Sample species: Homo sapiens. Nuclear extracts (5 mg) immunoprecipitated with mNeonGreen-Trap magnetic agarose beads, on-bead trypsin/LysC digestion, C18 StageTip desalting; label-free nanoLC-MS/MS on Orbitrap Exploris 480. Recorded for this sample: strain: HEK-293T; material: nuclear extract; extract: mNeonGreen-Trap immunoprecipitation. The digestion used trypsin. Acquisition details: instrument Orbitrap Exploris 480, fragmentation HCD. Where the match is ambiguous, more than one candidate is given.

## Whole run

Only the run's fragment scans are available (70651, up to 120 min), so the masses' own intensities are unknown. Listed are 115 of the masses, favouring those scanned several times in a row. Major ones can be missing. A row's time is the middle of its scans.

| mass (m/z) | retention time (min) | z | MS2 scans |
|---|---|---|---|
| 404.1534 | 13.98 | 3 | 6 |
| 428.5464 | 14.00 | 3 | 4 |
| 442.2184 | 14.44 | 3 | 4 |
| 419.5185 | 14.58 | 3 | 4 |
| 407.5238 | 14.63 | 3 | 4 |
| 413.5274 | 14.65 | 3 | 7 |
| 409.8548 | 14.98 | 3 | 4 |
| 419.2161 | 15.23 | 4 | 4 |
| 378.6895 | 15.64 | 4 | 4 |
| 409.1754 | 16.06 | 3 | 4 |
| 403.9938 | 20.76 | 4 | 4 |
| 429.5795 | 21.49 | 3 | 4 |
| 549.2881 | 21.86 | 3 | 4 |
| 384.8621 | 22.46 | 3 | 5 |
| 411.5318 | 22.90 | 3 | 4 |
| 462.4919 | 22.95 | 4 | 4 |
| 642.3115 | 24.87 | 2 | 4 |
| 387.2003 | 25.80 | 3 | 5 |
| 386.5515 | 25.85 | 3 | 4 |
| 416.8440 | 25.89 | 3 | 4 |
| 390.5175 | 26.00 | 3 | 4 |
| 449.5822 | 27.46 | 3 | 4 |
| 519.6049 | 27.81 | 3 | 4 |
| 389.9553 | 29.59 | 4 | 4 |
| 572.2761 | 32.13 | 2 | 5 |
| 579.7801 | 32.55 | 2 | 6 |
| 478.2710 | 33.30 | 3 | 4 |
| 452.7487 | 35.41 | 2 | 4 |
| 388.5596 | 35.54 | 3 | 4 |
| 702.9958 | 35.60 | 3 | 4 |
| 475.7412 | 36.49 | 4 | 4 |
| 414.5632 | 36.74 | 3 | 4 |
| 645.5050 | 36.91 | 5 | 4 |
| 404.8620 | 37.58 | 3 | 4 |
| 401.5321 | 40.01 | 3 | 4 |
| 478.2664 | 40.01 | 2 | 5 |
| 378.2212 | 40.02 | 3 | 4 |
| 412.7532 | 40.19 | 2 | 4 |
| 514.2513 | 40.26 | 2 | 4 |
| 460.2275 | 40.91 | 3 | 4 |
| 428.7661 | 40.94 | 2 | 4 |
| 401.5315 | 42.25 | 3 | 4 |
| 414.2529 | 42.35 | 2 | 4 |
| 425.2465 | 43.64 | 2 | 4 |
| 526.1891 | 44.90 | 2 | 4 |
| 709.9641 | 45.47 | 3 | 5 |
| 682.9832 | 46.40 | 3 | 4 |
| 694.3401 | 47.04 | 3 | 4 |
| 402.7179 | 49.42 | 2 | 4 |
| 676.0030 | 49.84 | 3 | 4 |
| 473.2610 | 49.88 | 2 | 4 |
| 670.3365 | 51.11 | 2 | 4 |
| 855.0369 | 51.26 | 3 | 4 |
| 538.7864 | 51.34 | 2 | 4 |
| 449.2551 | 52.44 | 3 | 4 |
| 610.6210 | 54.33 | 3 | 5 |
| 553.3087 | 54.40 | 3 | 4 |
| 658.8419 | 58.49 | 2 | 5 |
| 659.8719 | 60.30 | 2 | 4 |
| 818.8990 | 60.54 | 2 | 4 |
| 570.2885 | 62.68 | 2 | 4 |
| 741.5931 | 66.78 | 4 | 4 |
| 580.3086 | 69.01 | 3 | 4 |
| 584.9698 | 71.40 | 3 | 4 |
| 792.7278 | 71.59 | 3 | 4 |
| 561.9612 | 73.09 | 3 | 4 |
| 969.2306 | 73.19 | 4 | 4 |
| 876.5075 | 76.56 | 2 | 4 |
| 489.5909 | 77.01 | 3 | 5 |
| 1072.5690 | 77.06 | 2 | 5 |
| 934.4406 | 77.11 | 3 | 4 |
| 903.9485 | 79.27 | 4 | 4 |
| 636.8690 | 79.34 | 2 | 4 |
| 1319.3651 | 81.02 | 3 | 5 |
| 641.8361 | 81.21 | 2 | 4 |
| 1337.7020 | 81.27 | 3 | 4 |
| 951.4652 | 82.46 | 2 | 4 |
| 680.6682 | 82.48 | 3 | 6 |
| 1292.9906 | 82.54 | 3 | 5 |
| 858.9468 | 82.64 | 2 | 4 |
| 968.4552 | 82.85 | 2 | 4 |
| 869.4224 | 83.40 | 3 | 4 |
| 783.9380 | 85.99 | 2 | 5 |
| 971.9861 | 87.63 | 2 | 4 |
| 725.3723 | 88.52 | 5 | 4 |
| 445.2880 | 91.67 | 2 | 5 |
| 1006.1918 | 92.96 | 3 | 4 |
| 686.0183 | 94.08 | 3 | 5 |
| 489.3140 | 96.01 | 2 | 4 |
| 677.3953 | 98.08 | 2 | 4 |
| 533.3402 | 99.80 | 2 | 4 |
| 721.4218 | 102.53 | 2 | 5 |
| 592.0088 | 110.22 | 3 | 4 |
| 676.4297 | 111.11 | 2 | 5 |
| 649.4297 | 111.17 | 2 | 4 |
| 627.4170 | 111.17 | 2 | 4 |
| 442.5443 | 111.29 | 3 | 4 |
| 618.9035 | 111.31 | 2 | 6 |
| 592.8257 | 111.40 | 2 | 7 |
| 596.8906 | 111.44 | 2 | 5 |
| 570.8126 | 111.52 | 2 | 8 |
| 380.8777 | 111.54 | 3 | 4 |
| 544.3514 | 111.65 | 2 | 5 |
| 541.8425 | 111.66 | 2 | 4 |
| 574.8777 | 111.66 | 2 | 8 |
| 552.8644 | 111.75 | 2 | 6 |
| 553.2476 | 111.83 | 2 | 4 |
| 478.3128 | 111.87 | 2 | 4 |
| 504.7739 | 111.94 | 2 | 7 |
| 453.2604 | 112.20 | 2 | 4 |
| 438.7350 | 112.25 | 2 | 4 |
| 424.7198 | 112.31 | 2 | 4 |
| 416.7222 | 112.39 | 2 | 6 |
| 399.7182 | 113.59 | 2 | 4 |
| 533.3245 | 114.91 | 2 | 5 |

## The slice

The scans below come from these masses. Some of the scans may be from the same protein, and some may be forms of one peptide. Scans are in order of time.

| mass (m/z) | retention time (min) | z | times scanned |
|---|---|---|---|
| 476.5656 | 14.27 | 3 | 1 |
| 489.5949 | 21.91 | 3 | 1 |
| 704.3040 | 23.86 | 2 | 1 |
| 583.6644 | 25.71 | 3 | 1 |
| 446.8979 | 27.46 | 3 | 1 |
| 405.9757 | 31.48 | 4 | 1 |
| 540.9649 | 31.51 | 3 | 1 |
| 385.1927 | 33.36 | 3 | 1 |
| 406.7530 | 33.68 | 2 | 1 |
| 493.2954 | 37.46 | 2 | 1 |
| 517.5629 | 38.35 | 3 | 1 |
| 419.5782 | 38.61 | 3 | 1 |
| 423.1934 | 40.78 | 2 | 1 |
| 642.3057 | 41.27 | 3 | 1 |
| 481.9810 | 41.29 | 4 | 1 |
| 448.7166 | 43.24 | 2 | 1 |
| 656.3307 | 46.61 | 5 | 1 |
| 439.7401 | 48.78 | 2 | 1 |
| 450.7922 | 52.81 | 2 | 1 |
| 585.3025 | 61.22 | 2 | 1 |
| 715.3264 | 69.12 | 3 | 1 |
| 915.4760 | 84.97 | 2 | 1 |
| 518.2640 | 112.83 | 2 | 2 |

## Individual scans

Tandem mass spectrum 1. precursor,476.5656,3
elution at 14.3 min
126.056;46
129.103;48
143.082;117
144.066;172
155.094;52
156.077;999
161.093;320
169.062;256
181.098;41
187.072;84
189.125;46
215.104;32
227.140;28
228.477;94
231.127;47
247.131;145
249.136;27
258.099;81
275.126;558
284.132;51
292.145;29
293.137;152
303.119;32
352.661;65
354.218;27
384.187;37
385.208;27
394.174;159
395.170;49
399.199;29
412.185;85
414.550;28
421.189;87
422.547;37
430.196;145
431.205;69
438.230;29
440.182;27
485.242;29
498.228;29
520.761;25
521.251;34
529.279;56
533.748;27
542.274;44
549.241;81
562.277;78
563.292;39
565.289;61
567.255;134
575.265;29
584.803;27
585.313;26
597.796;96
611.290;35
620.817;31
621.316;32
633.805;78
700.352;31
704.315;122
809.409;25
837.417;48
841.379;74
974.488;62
Ranking: {"HHHHHHHHRR": "65%", "none of these": "35%"}
Source protein: Protein BEAN1 (BEAN1, Q3B7T3), if the peptide is right
Assigned peaks: 275.126 = b2; 412.185 = b3; 549.241 = b4; 394.174 = b3-H2O; 247.131 = a2; 384.187 = a3; 521.251 = a4

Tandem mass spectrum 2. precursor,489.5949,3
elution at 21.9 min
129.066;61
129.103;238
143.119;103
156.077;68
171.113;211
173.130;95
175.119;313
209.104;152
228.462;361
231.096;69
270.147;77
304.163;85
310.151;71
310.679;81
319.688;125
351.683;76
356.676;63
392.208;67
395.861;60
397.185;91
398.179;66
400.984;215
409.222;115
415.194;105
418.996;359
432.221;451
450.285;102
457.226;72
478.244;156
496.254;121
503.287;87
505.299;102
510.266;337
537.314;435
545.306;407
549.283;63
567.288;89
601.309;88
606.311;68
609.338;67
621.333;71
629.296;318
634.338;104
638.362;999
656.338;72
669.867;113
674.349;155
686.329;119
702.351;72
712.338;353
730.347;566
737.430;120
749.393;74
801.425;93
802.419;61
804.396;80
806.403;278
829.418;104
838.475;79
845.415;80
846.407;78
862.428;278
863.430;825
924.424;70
Ranking: {"GANRTETVTSFRK": "99%"}
Source protein: DNA-dependent protein kinase catalytic subunit (PRKDC, P78527)
Assigned peaks: 450.285 = y3; 537.314 = y4; 638.362 = y5; 319.688 = y5 2+; 737.430 = y6; 838.475 = y7; 669.867 = y11 2+; 129.066 = b2; 629.296 = b6; 730.347 = b7; 829.418 = b8; 129.103 = y1-H2O; 621.333 = y5-NH3; 310.679 = y5-H2O 2+; 712.338 = b7-H2O; 356.676 = b7-H2O 2+; 457.226 = b9-NH3 2+; 601.309 = a6; 702.351 = a7; 801.425 = a8

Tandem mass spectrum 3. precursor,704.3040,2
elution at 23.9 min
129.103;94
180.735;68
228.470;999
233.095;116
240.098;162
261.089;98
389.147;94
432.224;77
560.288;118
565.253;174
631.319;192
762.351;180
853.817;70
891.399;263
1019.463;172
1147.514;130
Ranking: {"MEQQEMAQQER": "99%"}
Source protein: Ribosomal RNA processing protein 36 homolog (RRP36, Q96EU6)
Assigned peaks: 432.224 = y3; 560.288 = y4; 631.319 = y5; 762.351 = y6; 891.399 = y7; 1019.463 = y8; 1147.514 = y9; 261.089 = b2; 389.147 = b3; 565.253 = y9-H2O 2+; 233.095 = a2

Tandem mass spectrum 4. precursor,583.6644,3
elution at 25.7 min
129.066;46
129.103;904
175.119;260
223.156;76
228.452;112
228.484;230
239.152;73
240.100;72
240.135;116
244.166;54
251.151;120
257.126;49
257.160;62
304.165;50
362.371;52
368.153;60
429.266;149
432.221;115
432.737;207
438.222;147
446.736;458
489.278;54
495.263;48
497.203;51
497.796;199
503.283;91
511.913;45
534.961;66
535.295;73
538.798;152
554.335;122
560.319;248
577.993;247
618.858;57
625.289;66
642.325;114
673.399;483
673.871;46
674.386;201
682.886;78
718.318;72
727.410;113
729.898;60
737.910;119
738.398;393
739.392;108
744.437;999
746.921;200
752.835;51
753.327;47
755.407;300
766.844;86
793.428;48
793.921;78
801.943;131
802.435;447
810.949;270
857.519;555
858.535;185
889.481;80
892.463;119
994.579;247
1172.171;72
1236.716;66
Ranking: {"KQQQELHLALKQER": "99%"}
Source protein: Ribosomal RNA processing protein 36 homolog (RRP36, Q96EU6)
Assigned peaks: 175.119 = y1; 304.165 = y2; 432.221 = y3; 560.319 = y4; 673.399 = y5; 744.437 = y6; 857.519 = y7; 429.266 = y7 2+; 994.579 = y8; 497.796 = y8 2+; 554.335 = y9 2+; 1236.716 = y10; 618.858 = y10 2+; 682.886 = y11 2+; 746.921 = y12 2+; 810.949 = y13 2+; 257.160 = b2; 642.325 = b5; 755.407 = b6; 892.463 = b7; 446.736 = b7 2+; 503.283 = b8 2+; 538.798 = b9 2+; 727.410 = y6-NH3; 489.278 = y8-NH3 2+; 673.871 = y11-H2O 2+; 737.910 = y12-H2O 2+; 738.398 = y12-NH3 2+; 801.943 = y13-H2O 2+; 802.435 = y13-NH3 2+; 239.152 = b2-H2O; 240.135 = b2-NH3; 495.263 = b4-H2O; 625.289 = b5-NH3; 438.222 = b7-NH3 2+; 577.993 = precursor-NH3 3+; 223.156 = LH-CO internal; 251.151 = LH internal; 257.126 = QQ internal

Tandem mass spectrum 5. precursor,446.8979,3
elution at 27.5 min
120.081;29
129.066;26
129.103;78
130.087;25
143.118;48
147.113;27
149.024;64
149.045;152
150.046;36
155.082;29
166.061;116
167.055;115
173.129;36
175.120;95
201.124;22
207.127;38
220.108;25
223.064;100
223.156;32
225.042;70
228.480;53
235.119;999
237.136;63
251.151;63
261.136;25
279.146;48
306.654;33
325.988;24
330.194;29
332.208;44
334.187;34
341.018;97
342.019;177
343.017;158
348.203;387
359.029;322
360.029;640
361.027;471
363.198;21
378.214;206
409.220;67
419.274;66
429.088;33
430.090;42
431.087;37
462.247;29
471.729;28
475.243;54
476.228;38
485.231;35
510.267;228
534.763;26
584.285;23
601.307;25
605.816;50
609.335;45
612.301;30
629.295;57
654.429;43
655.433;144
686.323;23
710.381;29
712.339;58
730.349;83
Relative to scan 2, this peptide measures about 128.09 Da lighter. Shared peaks include that scan's b2, b6 and b7. Moved by the same mass, divided by the ion's charge: scan 2's y4 to 409.220 (y3 here), y5 to 510.267 (y4 here), y6 to 609.335 (y5 here), y7 to 710.381 (y6 here), y11 2+ to 605.816 (y10 2+ here).
Ranking: {"GANRTETVTSFR": "90%"}
Source protein: DNA-dependent protein kinase catalytic subunit (PRKDC, P78527)
Assigned peaks: 175.120 = y1; 409.220 = y3; 510.267 = y4; 609.335 = y5; 710.381 = y6; 605.816 = y10 2+; 129.066 = b2; 629.295 = b6; 730.349 = b7; 712.339 = b7-H2O; 601.307 = a6; 120.081 = immonium F

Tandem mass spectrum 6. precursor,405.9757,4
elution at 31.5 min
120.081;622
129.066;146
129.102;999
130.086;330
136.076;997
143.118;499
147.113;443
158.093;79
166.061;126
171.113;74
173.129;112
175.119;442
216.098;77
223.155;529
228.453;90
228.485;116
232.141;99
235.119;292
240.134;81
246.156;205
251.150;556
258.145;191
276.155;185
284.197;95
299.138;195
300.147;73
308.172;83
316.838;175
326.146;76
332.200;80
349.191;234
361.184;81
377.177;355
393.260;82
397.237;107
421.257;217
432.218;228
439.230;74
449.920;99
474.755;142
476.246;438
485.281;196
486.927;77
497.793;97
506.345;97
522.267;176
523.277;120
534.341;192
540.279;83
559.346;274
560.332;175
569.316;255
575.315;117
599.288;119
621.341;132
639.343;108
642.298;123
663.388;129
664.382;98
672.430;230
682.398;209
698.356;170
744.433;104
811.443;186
Compared with scan 4, this peptide measures about 128.10 Da lighter. The peaks in common include that scan's y1, y3, y6 and y8 2+. Moved by the same mass, divided by the ion's charge: that scan's b8 2+ to 439.230 (b7 2+ here), b9 2+ to 474.755 (b8 2+ here).
Ranking: {"QQQELHLALKQER": "90%"}
Source protein: Ribosomal RNA processing protein 36 homolog (RRP36, Q96EU6)
Assigned peaks: 175.119 = y1; 432.218 = y3; 744.433 = y6; 497.793 = y8 2+; 332.200 = y8 3+; 439.230 = b7 2+; 474.755 = b8 2+; 158.093 = y1-NH3
Apparently also in the isolation window: HLGLLEK [z=2] - 147.113 = y1; 251.150 = b2; 276.155 = y2; 308.172 = b3; 421.257 = b4; 534.341 = b5; 559.346 = y5; 672.430 = y6

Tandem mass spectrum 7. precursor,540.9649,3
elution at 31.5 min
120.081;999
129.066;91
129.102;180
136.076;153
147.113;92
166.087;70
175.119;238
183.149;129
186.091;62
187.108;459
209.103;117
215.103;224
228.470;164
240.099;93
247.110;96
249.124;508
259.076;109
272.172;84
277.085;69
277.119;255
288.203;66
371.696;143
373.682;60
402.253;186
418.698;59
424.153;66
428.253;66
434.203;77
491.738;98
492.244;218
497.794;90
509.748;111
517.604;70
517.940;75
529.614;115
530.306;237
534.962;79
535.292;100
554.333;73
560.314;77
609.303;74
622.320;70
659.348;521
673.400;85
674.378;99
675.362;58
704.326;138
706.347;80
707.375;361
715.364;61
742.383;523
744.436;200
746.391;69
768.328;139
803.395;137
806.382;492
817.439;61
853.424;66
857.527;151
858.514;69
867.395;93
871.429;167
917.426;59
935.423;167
Same neutral mass as scan 6, at another charge and at about the same time. Recurring here: scan 6's y1, y6 and y8 2+.
Ranking: {"QQQELHLALKQER": "90%"}
Source protein: Ribosomal RNA processing protein 36 homolog (RRP36, Q96EU6)
Assigned peaks: 175.119 = y1; 560.314 = y4; 673.400 = y5; 744.436 = y6; 857.527 = y7; 497.794 = y8 2+; 554.333 = y9 2+; 674.378 = y11-NH3 2+; 240.099 = b2-NH3; 609.303 = b5-H2O; 373.682 = b6-H2O 2+; 534.962 = precursor-H2O 3+; 535.292 = precursor-NH3 3+
Apparently also in the isolation window: FEM[Oxidation]EQNLR [z=2] - 277.119 = b2; 288.203 = y2; 424.153 = b3; 530.306 = y4; 659.348 = y5; 806.382 = y6; 935.423 = y7

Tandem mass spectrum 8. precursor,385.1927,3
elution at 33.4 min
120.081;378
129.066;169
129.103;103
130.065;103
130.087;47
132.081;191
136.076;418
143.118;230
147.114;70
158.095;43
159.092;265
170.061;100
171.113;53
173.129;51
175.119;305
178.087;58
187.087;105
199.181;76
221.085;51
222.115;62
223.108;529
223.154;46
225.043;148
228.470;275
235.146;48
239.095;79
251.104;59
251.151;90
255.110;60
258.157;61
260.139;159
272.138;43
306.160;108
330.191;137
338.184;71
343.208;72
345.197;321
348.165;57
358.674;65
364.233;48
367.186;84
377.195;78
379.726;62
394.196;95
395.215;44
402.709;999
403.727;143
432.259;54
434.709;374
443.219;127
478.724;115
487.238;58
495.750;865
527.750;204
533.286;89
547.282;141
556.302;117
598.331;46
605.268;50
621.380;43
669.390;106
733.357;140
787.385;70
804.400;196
Ranking: {"SYVAWDREK": "99%"}
Source protein: DNA-dependent protein kinase catalytic subunit (PRKDC, P78527)
Assigned peaks: 147.114 = y1; 432.259 = y3; 547.282 = y4; 733.357 = y5; 367.186 = y5 2+; 804.400 = y6; 402.709 = y6 2+; 251.104 = b2; 129.103 = y1-H2O; 130.087 = y1-NH3; 358.674 = y5-NH3 2+; 787.385 = y6-NH3; 394.196 = y6-NH3 2+; 223.108 = a2; 136.076 = immonium Y; 159.092 = immonium W

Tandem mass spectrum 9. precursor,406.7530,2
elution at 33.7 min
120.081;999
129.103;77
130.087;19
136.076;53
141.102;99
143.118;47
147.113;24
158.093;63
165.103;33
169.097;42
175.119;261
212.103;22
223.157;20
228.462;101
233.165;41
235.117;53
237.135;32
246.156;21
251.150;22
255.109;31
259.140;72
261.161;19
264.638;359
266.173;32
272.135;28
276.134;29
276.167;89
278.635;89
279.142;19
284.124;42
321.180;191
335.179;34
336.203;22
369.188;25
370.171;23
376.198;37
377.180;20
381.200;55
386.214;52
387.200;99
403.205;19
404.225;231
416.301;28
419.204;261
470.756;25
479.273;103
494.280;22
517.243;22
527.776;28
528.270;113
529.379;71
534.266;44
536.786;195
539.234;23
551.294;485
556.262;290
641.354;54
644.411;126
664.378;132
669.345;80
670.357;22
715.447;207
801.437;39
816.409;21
Ranking: {"PADLLKR": "95%"}
Source protein: DNA-dependent protein kinase catalytic subunit (PRKDC, P78527)
Assigned peaks: 175.119 = y1; 416.301 = y3; 529.379 = y4; 644.411 = y5; 715.447 = y6; 169.097 = b2; 284.124 = b3; 158.093 = y1-NH3; 141.102 = a2

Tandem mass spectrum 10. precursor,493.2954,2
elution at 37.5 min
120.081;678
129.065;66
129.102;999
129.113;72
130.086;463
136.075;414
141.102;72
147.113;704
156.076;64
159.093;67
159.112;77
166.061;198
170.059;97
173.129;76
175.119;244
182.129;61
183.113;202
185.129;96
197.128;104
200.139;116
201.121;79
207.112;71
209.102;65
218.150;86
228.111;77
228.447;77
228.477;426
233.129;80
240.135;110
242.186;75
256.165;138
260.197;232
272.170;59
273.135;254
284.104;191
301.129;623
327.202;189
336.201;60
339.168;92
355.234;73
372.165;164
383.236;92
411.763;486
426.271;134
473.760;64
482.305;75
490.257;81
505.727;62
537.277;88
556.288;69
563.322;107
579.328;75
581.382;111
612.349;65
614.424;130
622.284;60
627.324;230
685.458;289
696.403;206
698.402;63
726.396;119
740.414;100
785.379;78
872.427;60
Ranking: {"YHAALAVLK": "99%"}
Source protein: Peroxisomal membrane protein 4 (PXMP4, Q9Y6I8)
Assigned peaks: 147.113 = y1; 260.197 = y2; 614.424 = y6; 685.458 = y7; 411.763 = y8 2+; 301.129 = b2; 372.165 = b3; 556.288 = b5; 627.324 = b6; 726.396 = b7; 129.102 = y1-H2O; 130.086 = y1-NH3; 242.186 = y2-H2O; 273.135 = a2; 698.402 = a7; 256.165 = AAL internal; 327.202 = AALA internal; 355.234 = ALAV internal; 136.075 = immonium Y

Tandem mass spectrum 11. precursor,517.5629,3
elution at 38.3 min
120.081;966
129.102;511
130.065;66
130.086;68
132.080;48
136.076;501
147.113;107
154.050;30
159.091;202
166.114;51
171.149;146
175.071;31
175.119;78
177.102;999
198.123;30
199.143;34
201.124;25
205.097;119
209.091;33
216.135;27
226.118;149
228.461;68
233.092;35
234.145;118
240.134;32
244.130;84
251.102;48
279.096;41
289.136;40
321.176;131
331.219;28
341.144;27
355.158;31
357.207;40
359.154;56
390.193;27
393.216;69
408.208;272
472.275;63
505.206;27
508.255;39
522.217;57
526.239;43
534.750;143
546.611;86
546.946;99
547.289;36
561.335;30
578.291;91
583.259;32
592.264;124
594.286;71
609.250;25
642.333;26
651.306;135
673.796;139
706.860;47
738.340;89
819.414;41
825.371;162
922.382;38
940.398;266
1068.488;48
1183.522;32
Ranking: {"GFYDKDSSGWSSSK": "99%"}
Source protein: ATP-dependent RNA helicase DDX3X (DDX3X, O00571)
Assigned peaks: 147.113 = y1; 234.145 = y2; 321.176 = y3; 408.208 = y4; 594.286 = y5; 651.306 = y6; 738.340 = y7; 825.371 = y8; 940.398 = y9; 1068.488 = y10; 534.750 = y10 2+; 1183.522 = y11; 592.264 = y11 2+; 673.796 = y12 2+; 205.097 = b2; 129.102 = y1-H2O; 130.086 = y1-NH3; 216.135 = y2-H2O; 390.193 = y4-H2O; 289.136 = y5-NH3 2+; 922.382 = y9-H2O; 526.239 = y10-NH3 2+; 583.259 = y11-H2O 2+; 177.102 = a2; 175.071 = SS internal; 244.130 = DK internal; 251.102 = YD-CO internal; 279.096 = YD internal; 359.154 = DKD internal; 522.217 = YDKD internal; 120.081 = immonium F; 136.076 = immonium Y; 159.091 = immonium W

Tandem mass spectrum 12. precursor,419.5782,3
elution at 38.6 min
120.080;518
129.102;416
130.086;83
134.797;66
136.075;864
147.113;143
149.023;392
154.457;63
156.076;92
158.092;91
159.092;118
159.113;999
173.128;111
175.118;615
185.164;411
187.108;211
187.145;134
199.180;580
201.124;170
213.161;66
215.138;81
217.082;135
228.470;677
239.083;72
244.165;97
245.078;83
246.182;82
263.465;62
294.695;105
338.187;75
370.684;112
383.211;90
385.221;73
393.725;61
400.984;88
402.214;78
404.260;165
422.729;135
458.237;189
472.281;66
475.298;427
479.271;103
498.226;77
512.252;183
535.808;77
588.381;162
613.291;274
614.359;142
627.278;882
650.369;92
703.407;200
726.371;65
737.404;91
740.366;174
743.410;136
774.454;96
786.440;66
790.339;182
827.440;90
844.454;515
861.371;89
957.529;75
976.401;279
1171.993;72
Ranking: {"SVLITEDRVPK": "99%"}
Source protein: Zinc finger protein 286A (ZNF286A, Q9HBT8) (or a close relative)
Assigned peaks: 147.113 = y1; 244.165 = y2; 614.359 = y5; 743.410 = y6; 844.454 = y7; 422.729 = y7 2+; 957.529 = y8; 479.271 = y8 2+; 535.808 = y9 2+; 187.108 = b2; 129.102 = y1-H2O; 130.086 = y1-NH3; 726.371 = y6-NH3; 159.113 = a2

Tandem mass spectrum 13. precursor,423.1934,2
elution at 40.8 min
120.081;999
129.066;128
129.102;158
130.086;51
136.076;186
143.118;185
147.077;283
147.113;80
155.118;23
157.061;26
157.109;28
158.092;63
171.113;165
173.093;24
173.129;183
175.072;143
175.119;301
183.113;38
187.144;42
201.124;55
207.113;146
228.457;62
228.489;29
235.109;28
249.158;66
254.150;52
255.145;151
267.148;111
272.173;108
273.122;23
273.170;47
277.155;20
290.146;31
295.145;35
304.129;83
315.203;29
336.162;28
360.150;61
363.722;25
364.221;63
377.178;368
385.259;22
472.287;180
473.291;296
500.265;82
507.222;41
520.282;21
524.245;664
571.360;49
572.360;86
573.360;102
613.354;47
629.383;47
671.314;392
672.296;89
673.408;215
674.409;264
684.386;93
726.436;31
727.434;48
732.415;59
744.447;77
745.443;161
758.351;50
Ranking: {"SSFFSDR": "98%"}
Source protein: ATP-dependent RNA helicase DDX3X (DDX3X, O00571)
Assigned peaks: 175.119 = y1; 290.146 = y2; 377.178 = y3; 524.245 = y4; 671.314 = y5; 336.162 = y5 2+; 758.351 = y6; 175.072 = b2; 157.109 = y1-H2O; 158.092 = y1-NH3; 273.122 = y2-NH3; 360.150 = y3-NH3; 507.222 = y4-NH3; 157.061 = b2-H2O; 304.129 = b3-H2O; 147.077 = a2; 207.113 = SF-CO internal; 235.109 = SF internal; 267.148 = FF-CO internal; 295.145 = FF internal; 120.081 = immonium F

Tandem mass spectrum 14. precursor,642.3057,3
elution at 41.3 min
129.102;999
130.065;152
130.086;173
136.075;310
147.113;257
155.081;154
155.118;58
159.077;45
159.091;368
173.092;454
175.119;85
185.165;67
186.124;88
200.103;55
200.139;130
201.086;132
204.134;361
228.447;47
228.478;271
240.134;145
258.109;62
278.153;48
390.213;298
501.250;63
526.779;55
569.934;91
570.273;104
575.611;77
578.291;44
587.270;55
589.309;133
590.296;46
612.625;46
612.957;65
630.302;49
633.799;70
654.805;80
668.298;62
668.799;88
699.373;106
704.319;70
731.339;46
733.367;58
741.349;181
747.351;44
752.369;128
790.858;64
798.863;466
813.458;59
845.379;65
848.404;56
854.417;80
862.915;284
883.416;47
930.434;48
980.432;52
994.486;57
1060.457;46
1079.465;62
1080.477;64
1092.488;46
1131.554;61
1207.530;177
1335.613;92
Ranking: {"AEKDSERDELYAQWGK": "99%"}
Source protein: BUD13 homolog (BUD13, Q9BRD0)
Assigned peaks: 147.113 = y1; 204.134 = y2; 390.213 = y3; 589.309 = y5; 752.369 = y6; 994.486 = y8; 741.349 = y12 2+; 798.863 = y13 2+; 862.915 = y14 2+; 575.611 = y14 3+; 201.086 = b2; 1060.457 = b9; 587.270 = b10 2+; 668.799 = b11 2+; 704.319 = b12 2+; 129.102 = y1-H2O; 130.086 = y1-NH3; 186.124 = y2-H2O; 501.250 = y4-NH3; 1092.488 = y9-NH3; 173.092 = a2; 200.103 = AQ internal; 136.075 = immonium Y; 159.091 = immonium W

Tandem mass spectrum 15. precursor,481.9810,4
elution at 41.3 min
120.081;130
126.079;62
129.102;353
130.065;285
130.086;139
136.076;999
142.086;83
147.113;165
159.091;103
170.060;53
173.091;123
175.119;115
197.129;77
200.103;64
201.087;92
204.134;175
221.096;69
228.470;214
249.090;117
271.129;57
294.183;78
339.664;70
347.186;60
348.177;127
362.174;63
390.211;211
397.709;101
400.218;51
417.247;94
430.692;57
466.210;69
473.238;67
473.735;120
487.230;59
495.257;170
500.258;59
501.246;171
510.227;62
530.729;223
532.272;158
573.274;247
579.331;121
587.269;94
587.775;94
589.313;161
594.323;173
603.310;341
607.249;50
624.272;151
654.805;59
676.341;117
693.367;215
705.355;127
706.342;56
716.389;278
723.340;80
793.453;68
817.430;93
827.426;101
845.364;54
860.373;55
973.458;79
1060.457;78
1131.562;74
The same neutral mass as scan 14, in a different charge state and at about the same time. The peaks in common include scan 14's b2, b9, b10 2+, y1, y2, y3 and y5.
Ranking: {"AEKDSERDELYAQWGK": "99%"}
Source protein: BUD13 homolog (BUD13, Q9BRD0)
Assigned peaks: 147.113 = y1; 204.134 = y2; 390.211 = y3; 589.313 = y5; 201.087 = b2; 466.210 = b8 2+; 1060.457 = b9; 530.729 = b9 2+; 587.269 = b10 2+; 129.102 = y1-H2O; 130.086 = y1-NH3; 500.258 = y4-H2O; 501.246 = y4-NH3; 173.091 = a2; 136.076 = immonium Y; 159.091 = immonium W; 587.775 = b10 2+ 13C

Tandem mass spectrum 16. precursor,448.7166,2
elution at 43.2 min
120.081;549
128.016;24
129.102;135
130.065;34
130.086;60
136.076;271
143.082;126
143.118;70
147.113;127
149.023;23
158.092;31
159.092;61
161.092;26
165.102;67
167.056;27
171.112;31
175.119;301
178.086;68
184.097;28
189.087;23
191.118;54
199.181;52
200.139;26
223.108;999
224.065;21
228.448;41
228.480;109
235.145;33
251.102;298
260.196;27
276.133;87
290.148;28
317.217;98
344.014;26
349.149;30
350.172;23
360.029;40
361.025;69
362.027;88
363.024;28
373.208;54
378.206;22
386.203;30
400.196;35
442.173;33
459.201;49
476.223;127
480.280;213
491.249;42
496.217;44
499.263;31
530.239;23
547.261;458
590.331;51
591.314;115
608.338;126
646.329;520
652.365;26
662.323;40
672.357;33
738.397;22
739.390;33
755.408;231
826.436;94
Against scan 8, the neutral mass is about 257.14 Da lighter. The peaks in common include that scan's b2. Moved by the same mass: that scan's y3 to 175.119 (y1 here), y4 to 290.148 (y2 here), y5 to 476.223 (y3 here), y6 to 547.261 (y4 here).
Ranking: {"SYVAWDR": "99%"}
Source protein: DNA-dependent protein kinase catalytic subunit (PRKDC, P78527)
Assigned peaks: 175.119 = y1; 290.148 = y2; 476.223 = y3; 547.261 = y4; 646.329 = y5; 251.102 = b2; 350.172 = b3; 158.092 = y1-NH3; 459.201 = y3-NH3; 530.239 = y4-NH3; 223.108 = a2; 143.118 = VA-CO internal; 171.112 = VA internal; 136.076 = immonium Y; 159.092 = immonium W
Apparently also in the isolation window: AAFQYGIK [z=2] - 143.082 = b2; 147.113 = y1; 260.196 = y2; 317.217 = y3; 480.280 = y4; 608.338 = y5; 755.408 = y6

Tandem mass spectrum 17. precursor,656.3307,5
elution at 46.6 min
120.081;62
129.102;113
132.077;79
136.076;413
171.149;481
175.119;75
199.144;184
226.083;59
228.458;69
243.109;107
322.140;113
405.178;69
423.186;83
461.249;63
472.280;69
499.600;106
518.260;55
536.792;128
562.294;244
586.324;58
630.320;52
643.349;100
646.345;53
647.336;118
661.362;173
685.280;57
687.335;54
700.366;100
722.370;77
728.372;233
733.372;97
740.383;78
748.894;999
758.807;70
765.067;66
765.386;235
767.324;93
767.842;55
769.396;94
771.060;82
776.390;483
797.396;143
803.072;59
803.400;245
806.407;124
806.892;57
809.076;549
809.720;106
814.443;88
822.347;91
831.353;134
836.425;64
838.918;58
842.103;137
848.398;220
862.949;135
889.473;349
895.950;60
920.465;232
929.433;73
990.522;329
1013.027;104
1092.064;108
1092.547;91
Ranking: none found

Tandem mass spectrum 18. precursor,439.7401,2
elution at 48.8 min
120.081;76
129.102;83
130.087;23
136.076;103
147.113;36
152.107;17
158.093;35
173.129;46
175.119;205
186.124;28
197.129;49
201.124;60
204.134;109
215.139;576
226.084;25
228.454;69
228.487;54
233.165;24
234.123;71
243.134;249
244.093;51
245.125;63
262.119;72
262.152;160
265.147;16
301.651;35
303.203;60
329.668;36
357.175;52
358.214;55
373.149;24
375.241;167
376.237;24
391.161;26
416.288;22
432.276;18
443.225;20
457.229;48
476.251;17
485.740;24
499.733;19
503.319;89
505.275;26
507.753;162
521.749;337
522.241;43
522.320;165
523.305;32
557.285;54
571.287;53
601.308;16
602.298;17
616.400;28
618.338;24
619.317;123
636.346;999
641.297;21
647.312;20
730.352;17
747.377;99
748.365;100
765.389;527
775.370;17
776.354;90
Ranking: {"LENFLSR": "99%"}
Source protein: Ribosomal RNA processing protein 36 homolog (RRP36, Q96EU6) (or a close relative)
Assigned peaks: 175.119 = y1; 262.152 = y2; 636.346 = y5; 765.389 = y6; 243.134 = b2; 357.175 = b3; 158.093 = y1-NH3; 245.125 = y2-NH3; 505.275 = y4-NH3; 618.338 = y5-H2O; 619.317 = y5-NH3; 747.377 = y6-H2O; 748.365 = y6-NH3; 215.139 = a2; 173.129 = LS-CO internal; 201.124 = LS internal; 226.084 = EN-H2O internal; 234.123 = NF-CO internal; 244.093 = EN internal; 262.119 = NF internal; 373.149 = ENF-H2O internal; 391.161 = ENF internal; 120.081 = immonium F
Apparently also in the isolation window: TRRDEPTGEVLSLVGK [z=4] - 147.113 = y1; 204.134 = y2; 303.203 = y3; 416.288 = y4; 503.319 = y5; 616.400 = y6

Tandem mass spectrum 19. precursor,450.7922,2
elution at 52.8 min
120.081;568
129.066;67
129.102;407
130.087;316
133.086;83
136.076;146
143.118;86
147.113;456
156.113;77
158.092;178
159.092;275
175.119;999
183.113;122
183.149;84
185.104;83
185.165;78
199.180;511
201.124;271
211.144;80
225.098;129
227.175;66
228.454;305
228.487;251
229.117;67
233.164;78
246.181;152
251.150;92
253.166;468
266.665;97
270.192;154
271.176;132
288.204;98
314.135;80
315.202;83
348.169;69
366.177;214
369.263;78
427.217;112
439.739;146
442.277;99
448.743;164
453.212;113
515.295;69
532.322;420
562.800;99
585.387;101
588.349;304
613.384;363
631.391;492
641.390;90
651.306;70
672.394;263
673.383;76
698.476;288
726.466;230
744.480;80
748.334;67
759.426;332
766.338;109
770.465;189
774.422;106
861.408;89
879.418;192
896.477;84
Ranking: {"IRVPFLR": "85%", "none of these": "15%"}
Source protein: Ribosomal RNA processing protein 36 homolog (RRP36, Q96EU6) (or a close relative)
Assigned peaks: 175.119 = y1; 288.204 = y2; 532.322 = y4; 266.665 = y4 2+; 631.391 = y5; 270.192 = b2; 369.263 = b3; 613.384 = b5; 726.466 = b6; 158.092 = y1-NH3; 271.176 = y2-NH3; 515.295 = y4-NH3; 770.465 = y6-NH3; 253.166 = b2-NH3; 585.387 = a5; 698.476 = a6; 442.277 = precursor-NH3 2+; 120.081 = immonium F

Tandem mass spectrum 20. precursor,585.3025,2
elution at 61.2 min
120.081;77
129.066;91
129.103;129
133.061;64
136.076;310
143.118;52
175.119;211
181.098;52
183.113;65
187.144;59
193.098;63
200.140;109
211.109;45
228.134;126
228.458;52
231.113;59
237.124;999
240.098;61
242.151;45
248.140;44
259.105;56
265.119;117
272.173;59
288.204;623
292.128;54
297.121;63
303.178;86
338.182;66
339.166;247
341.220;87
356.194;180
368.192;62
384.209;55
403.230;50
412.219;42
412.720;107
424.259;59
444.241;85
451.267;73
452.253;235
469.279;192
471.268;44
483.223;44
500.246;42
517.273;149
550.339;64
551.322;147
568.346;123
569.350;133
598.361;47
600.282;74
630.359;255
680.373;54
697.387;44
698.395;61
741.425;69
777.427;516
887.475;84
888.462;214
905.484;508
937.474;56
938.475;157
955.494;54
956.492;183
Ranking: {"TYQFLNDIR": "99%"}
Source protein: Ribosomal RNA processing protein 36 homolog (RRP36, Q96EU6)
Assigned peaks: 175.119 = y1; 288.204 = y2; 403.230 = y3; 517.273 = y4; 630.359 = y5; 777.427 = y6; 905.484 = y7; 265.119 = b2; 500.246 = y4-NH3; 887.475 = y7-H2O; 888.462 = y7-NH3; 444.241 = y7-H2O 2+; 237.124 = a2; 200.140 = LN-CO internal; 228.134 = LN internal; 292.128 = YQ internal; 120.081 = immonium F; 136.076 = immonium Y

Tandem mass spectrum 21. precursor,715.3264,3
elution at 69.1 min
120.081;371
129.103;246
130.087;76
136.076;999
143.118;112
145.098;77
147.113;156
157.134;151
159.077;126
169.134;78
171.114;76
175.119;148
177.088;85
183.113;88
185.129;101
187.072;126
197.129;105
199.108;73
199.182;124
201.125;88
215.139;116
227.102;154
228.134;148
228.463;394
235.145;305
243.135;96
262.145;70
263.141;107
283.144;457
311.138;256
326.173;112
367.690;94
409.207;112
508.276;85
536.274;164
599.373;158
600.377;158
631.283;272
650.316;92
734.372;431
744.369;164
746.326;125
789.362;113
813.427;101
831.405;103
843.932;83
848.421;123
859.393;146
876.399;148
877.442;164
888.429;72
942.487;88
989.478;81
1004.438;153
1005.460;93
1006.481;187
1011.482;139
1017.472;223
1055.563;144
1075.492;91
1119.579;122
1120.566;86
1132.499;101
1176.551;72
Ranking: {"DPRFDDLSGEYNPEVFDK selected as M+1": "90%"}
Source protein: Ribosomal RNA processing protein 36 homolog (RRP36, Q96EU6)
Assigned peaks: 147.113 = y1; 409.207 = y3; 508.276 = y4; 734.372 = y6; 367.690 = y6 2+; 848.421 = y7; 1011.482 = y8; 631.283 = b5; 859.393 = b7; 1132.499 = b10; 129.103 = y1-H2O; 130.087 = y1-NH3; 1005.460 = y17-H2O 2+; 831.405 = a7; 326.173 = PEV internal; 744.369 = PRFDDL internal; 120.081 = immonium F; 136.076 = immonium Y

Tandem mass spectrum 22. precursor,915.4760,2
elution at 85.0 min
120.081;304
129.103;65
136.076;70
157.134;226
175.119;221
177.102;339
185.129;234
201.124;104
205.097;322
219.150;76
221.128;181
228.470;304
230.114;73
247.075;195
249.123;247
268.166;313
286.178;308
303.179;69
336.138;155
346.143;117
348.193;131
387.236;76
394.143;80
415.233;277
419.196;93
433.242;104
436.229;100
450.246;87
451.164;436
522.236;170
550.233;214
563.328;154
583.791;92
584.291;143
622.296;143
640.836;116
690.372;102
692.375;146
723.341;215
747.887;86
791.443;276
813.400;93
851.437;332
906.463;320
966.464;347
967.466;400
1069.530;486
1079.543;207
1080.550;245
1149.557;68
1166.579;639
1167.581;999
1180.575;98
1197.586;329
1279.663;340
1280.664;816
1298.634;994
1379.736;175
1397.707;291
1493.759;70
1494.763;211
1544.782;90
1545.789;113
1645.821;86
Ranking: {"AITFVTQYDVELFQR": "99%"}
Source protein: Probable ATP-dependent RNA helicase DDX47 (DDX47, Q9H0S4)
Assigned peaks: 175.119 = y1; 303.179 = y2; 450.246 = y3; 563.328 = y4; 692.375 = y5; 791.443 = y6; 906.463 = y7; 1069.530 = y8; 1197.586 = y9; 1298.634 = y10; 1397.707 = y11; 1544.782 = y12; 1645.821 = y13; 185.129 = b2; 286.178 = b3; 433.242 = b4; 1180.575 = y9-NH3; 268.166 = b3-H2O; 415.233 = b4-H2O; 157.134 = a2; 348.193 = TFV internal; 120.081 = immonium F; 136.076 = immonium Y; 1545.789 = y12 13C

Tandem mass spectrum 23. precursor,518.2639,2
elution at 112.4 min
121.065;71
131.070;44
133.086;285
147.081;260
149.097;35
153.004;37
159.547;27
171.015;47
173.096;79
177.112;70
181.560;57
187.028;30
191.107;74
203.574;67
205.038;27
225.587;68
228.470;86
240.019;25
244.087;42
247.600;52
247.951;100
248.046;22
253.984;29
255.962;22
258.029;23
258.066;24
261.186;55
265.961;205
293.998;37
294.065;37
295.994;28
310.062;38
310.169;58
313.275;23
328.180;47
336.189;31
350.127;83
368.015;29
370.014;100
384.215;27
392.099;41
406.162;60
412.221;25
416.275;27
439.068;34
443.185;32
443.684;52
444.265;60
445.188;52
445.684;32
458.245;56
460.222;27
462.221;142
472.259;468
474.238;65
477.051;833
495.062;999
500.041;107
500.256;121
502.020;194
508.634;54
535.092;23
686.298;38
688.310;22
Ranking: unassigned

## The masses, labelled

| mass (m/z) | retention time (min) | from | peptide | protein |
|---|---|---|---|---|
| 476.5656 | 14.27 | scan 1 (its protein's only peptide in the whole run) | HHHHHHHHRR (uncertain) | BEAN1, if the peptide is right (rests on one peptide) |
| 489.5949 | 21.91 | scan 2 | GANRTETVTSFRK | PRKDC |
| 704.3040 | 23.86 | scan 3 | MEQQEMAQQER | RRP36 |
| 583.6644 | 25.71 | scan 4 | KQQQELHLALKQER | RRP36 |
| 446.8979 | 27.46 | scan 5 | GANRTETVTSFR | PRKDC |
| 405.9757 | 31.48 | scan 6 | QQQELHLALKQER | RRP36 |
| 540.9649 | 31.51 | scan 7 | QQQELHLALKQER | RRP36 |
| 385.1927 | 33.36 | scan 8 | SYVAWDREK | PRKDC |
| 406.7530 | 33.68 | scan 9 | PADLLKR | PRKDC |
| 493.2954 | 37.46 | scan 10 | YHAALAVLK | PXMP4 |
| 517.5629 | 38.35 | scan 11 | GFYDKDSSGWSSSK | DDX3X |
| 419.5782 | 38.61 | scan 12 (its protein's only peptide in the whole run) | SVLITEDRVPK | ZNF286A (or a close relative) (rests on one peptide) |
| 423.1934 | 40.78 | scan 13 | SSFFSDR | DDX3X |
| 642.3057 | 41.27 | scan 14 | AEKDSERDELYAQWGK | BUD13 |
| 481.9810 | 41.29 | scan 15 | AEKDSERDELYAQWGK | BUD13 |
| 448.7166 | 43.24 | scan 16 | SYVAWDR | PRKDC |
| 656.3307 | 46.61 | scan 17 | unlabelled | - |
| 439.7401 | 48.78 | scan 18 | LENFLSR | RRP36 (or a close relative) |
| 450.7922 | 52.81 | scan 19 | IRVPFLR | RRP36 (or a close relative) |
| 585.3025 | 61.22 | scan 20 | TYQFLNDIR | RRP36 |
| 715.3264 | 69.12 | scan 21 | DPRFDDLSGEYNPEVFDK selected as M+1 | RRP36 |
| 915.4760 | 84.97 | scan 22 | AITFVTQYDVELFQR | DDX47 |
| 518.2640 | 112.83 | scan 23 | unlabelled | - |

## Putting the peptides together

- Scans 2, 5, 8, 9 and 16: 5 peptides of DNA-dependent protein kinase catalytic subunit (PRKDC, P78527). These scans cover residues 882-890, 3861-3873 and 3879-3885 of its 4128 residues.
- Scans 3, 4, 6, 7, 18, 19, 20 and 21: 7 peptides of Ribosomal RNA processing protein 36 homolog (RRP36, Q96EU6). These scans cover residues 101-107, 119-145, 175-199 and 235-241 of its 259 residues. 2 of the peptides could also come from a close relative.
- Scans 11 and 13: 2 peptides of ATP-dependent RNA helicase DDX3X (DDX3X, O00571). These scans cover residues 51-64 and 82-88 of its 662 residues.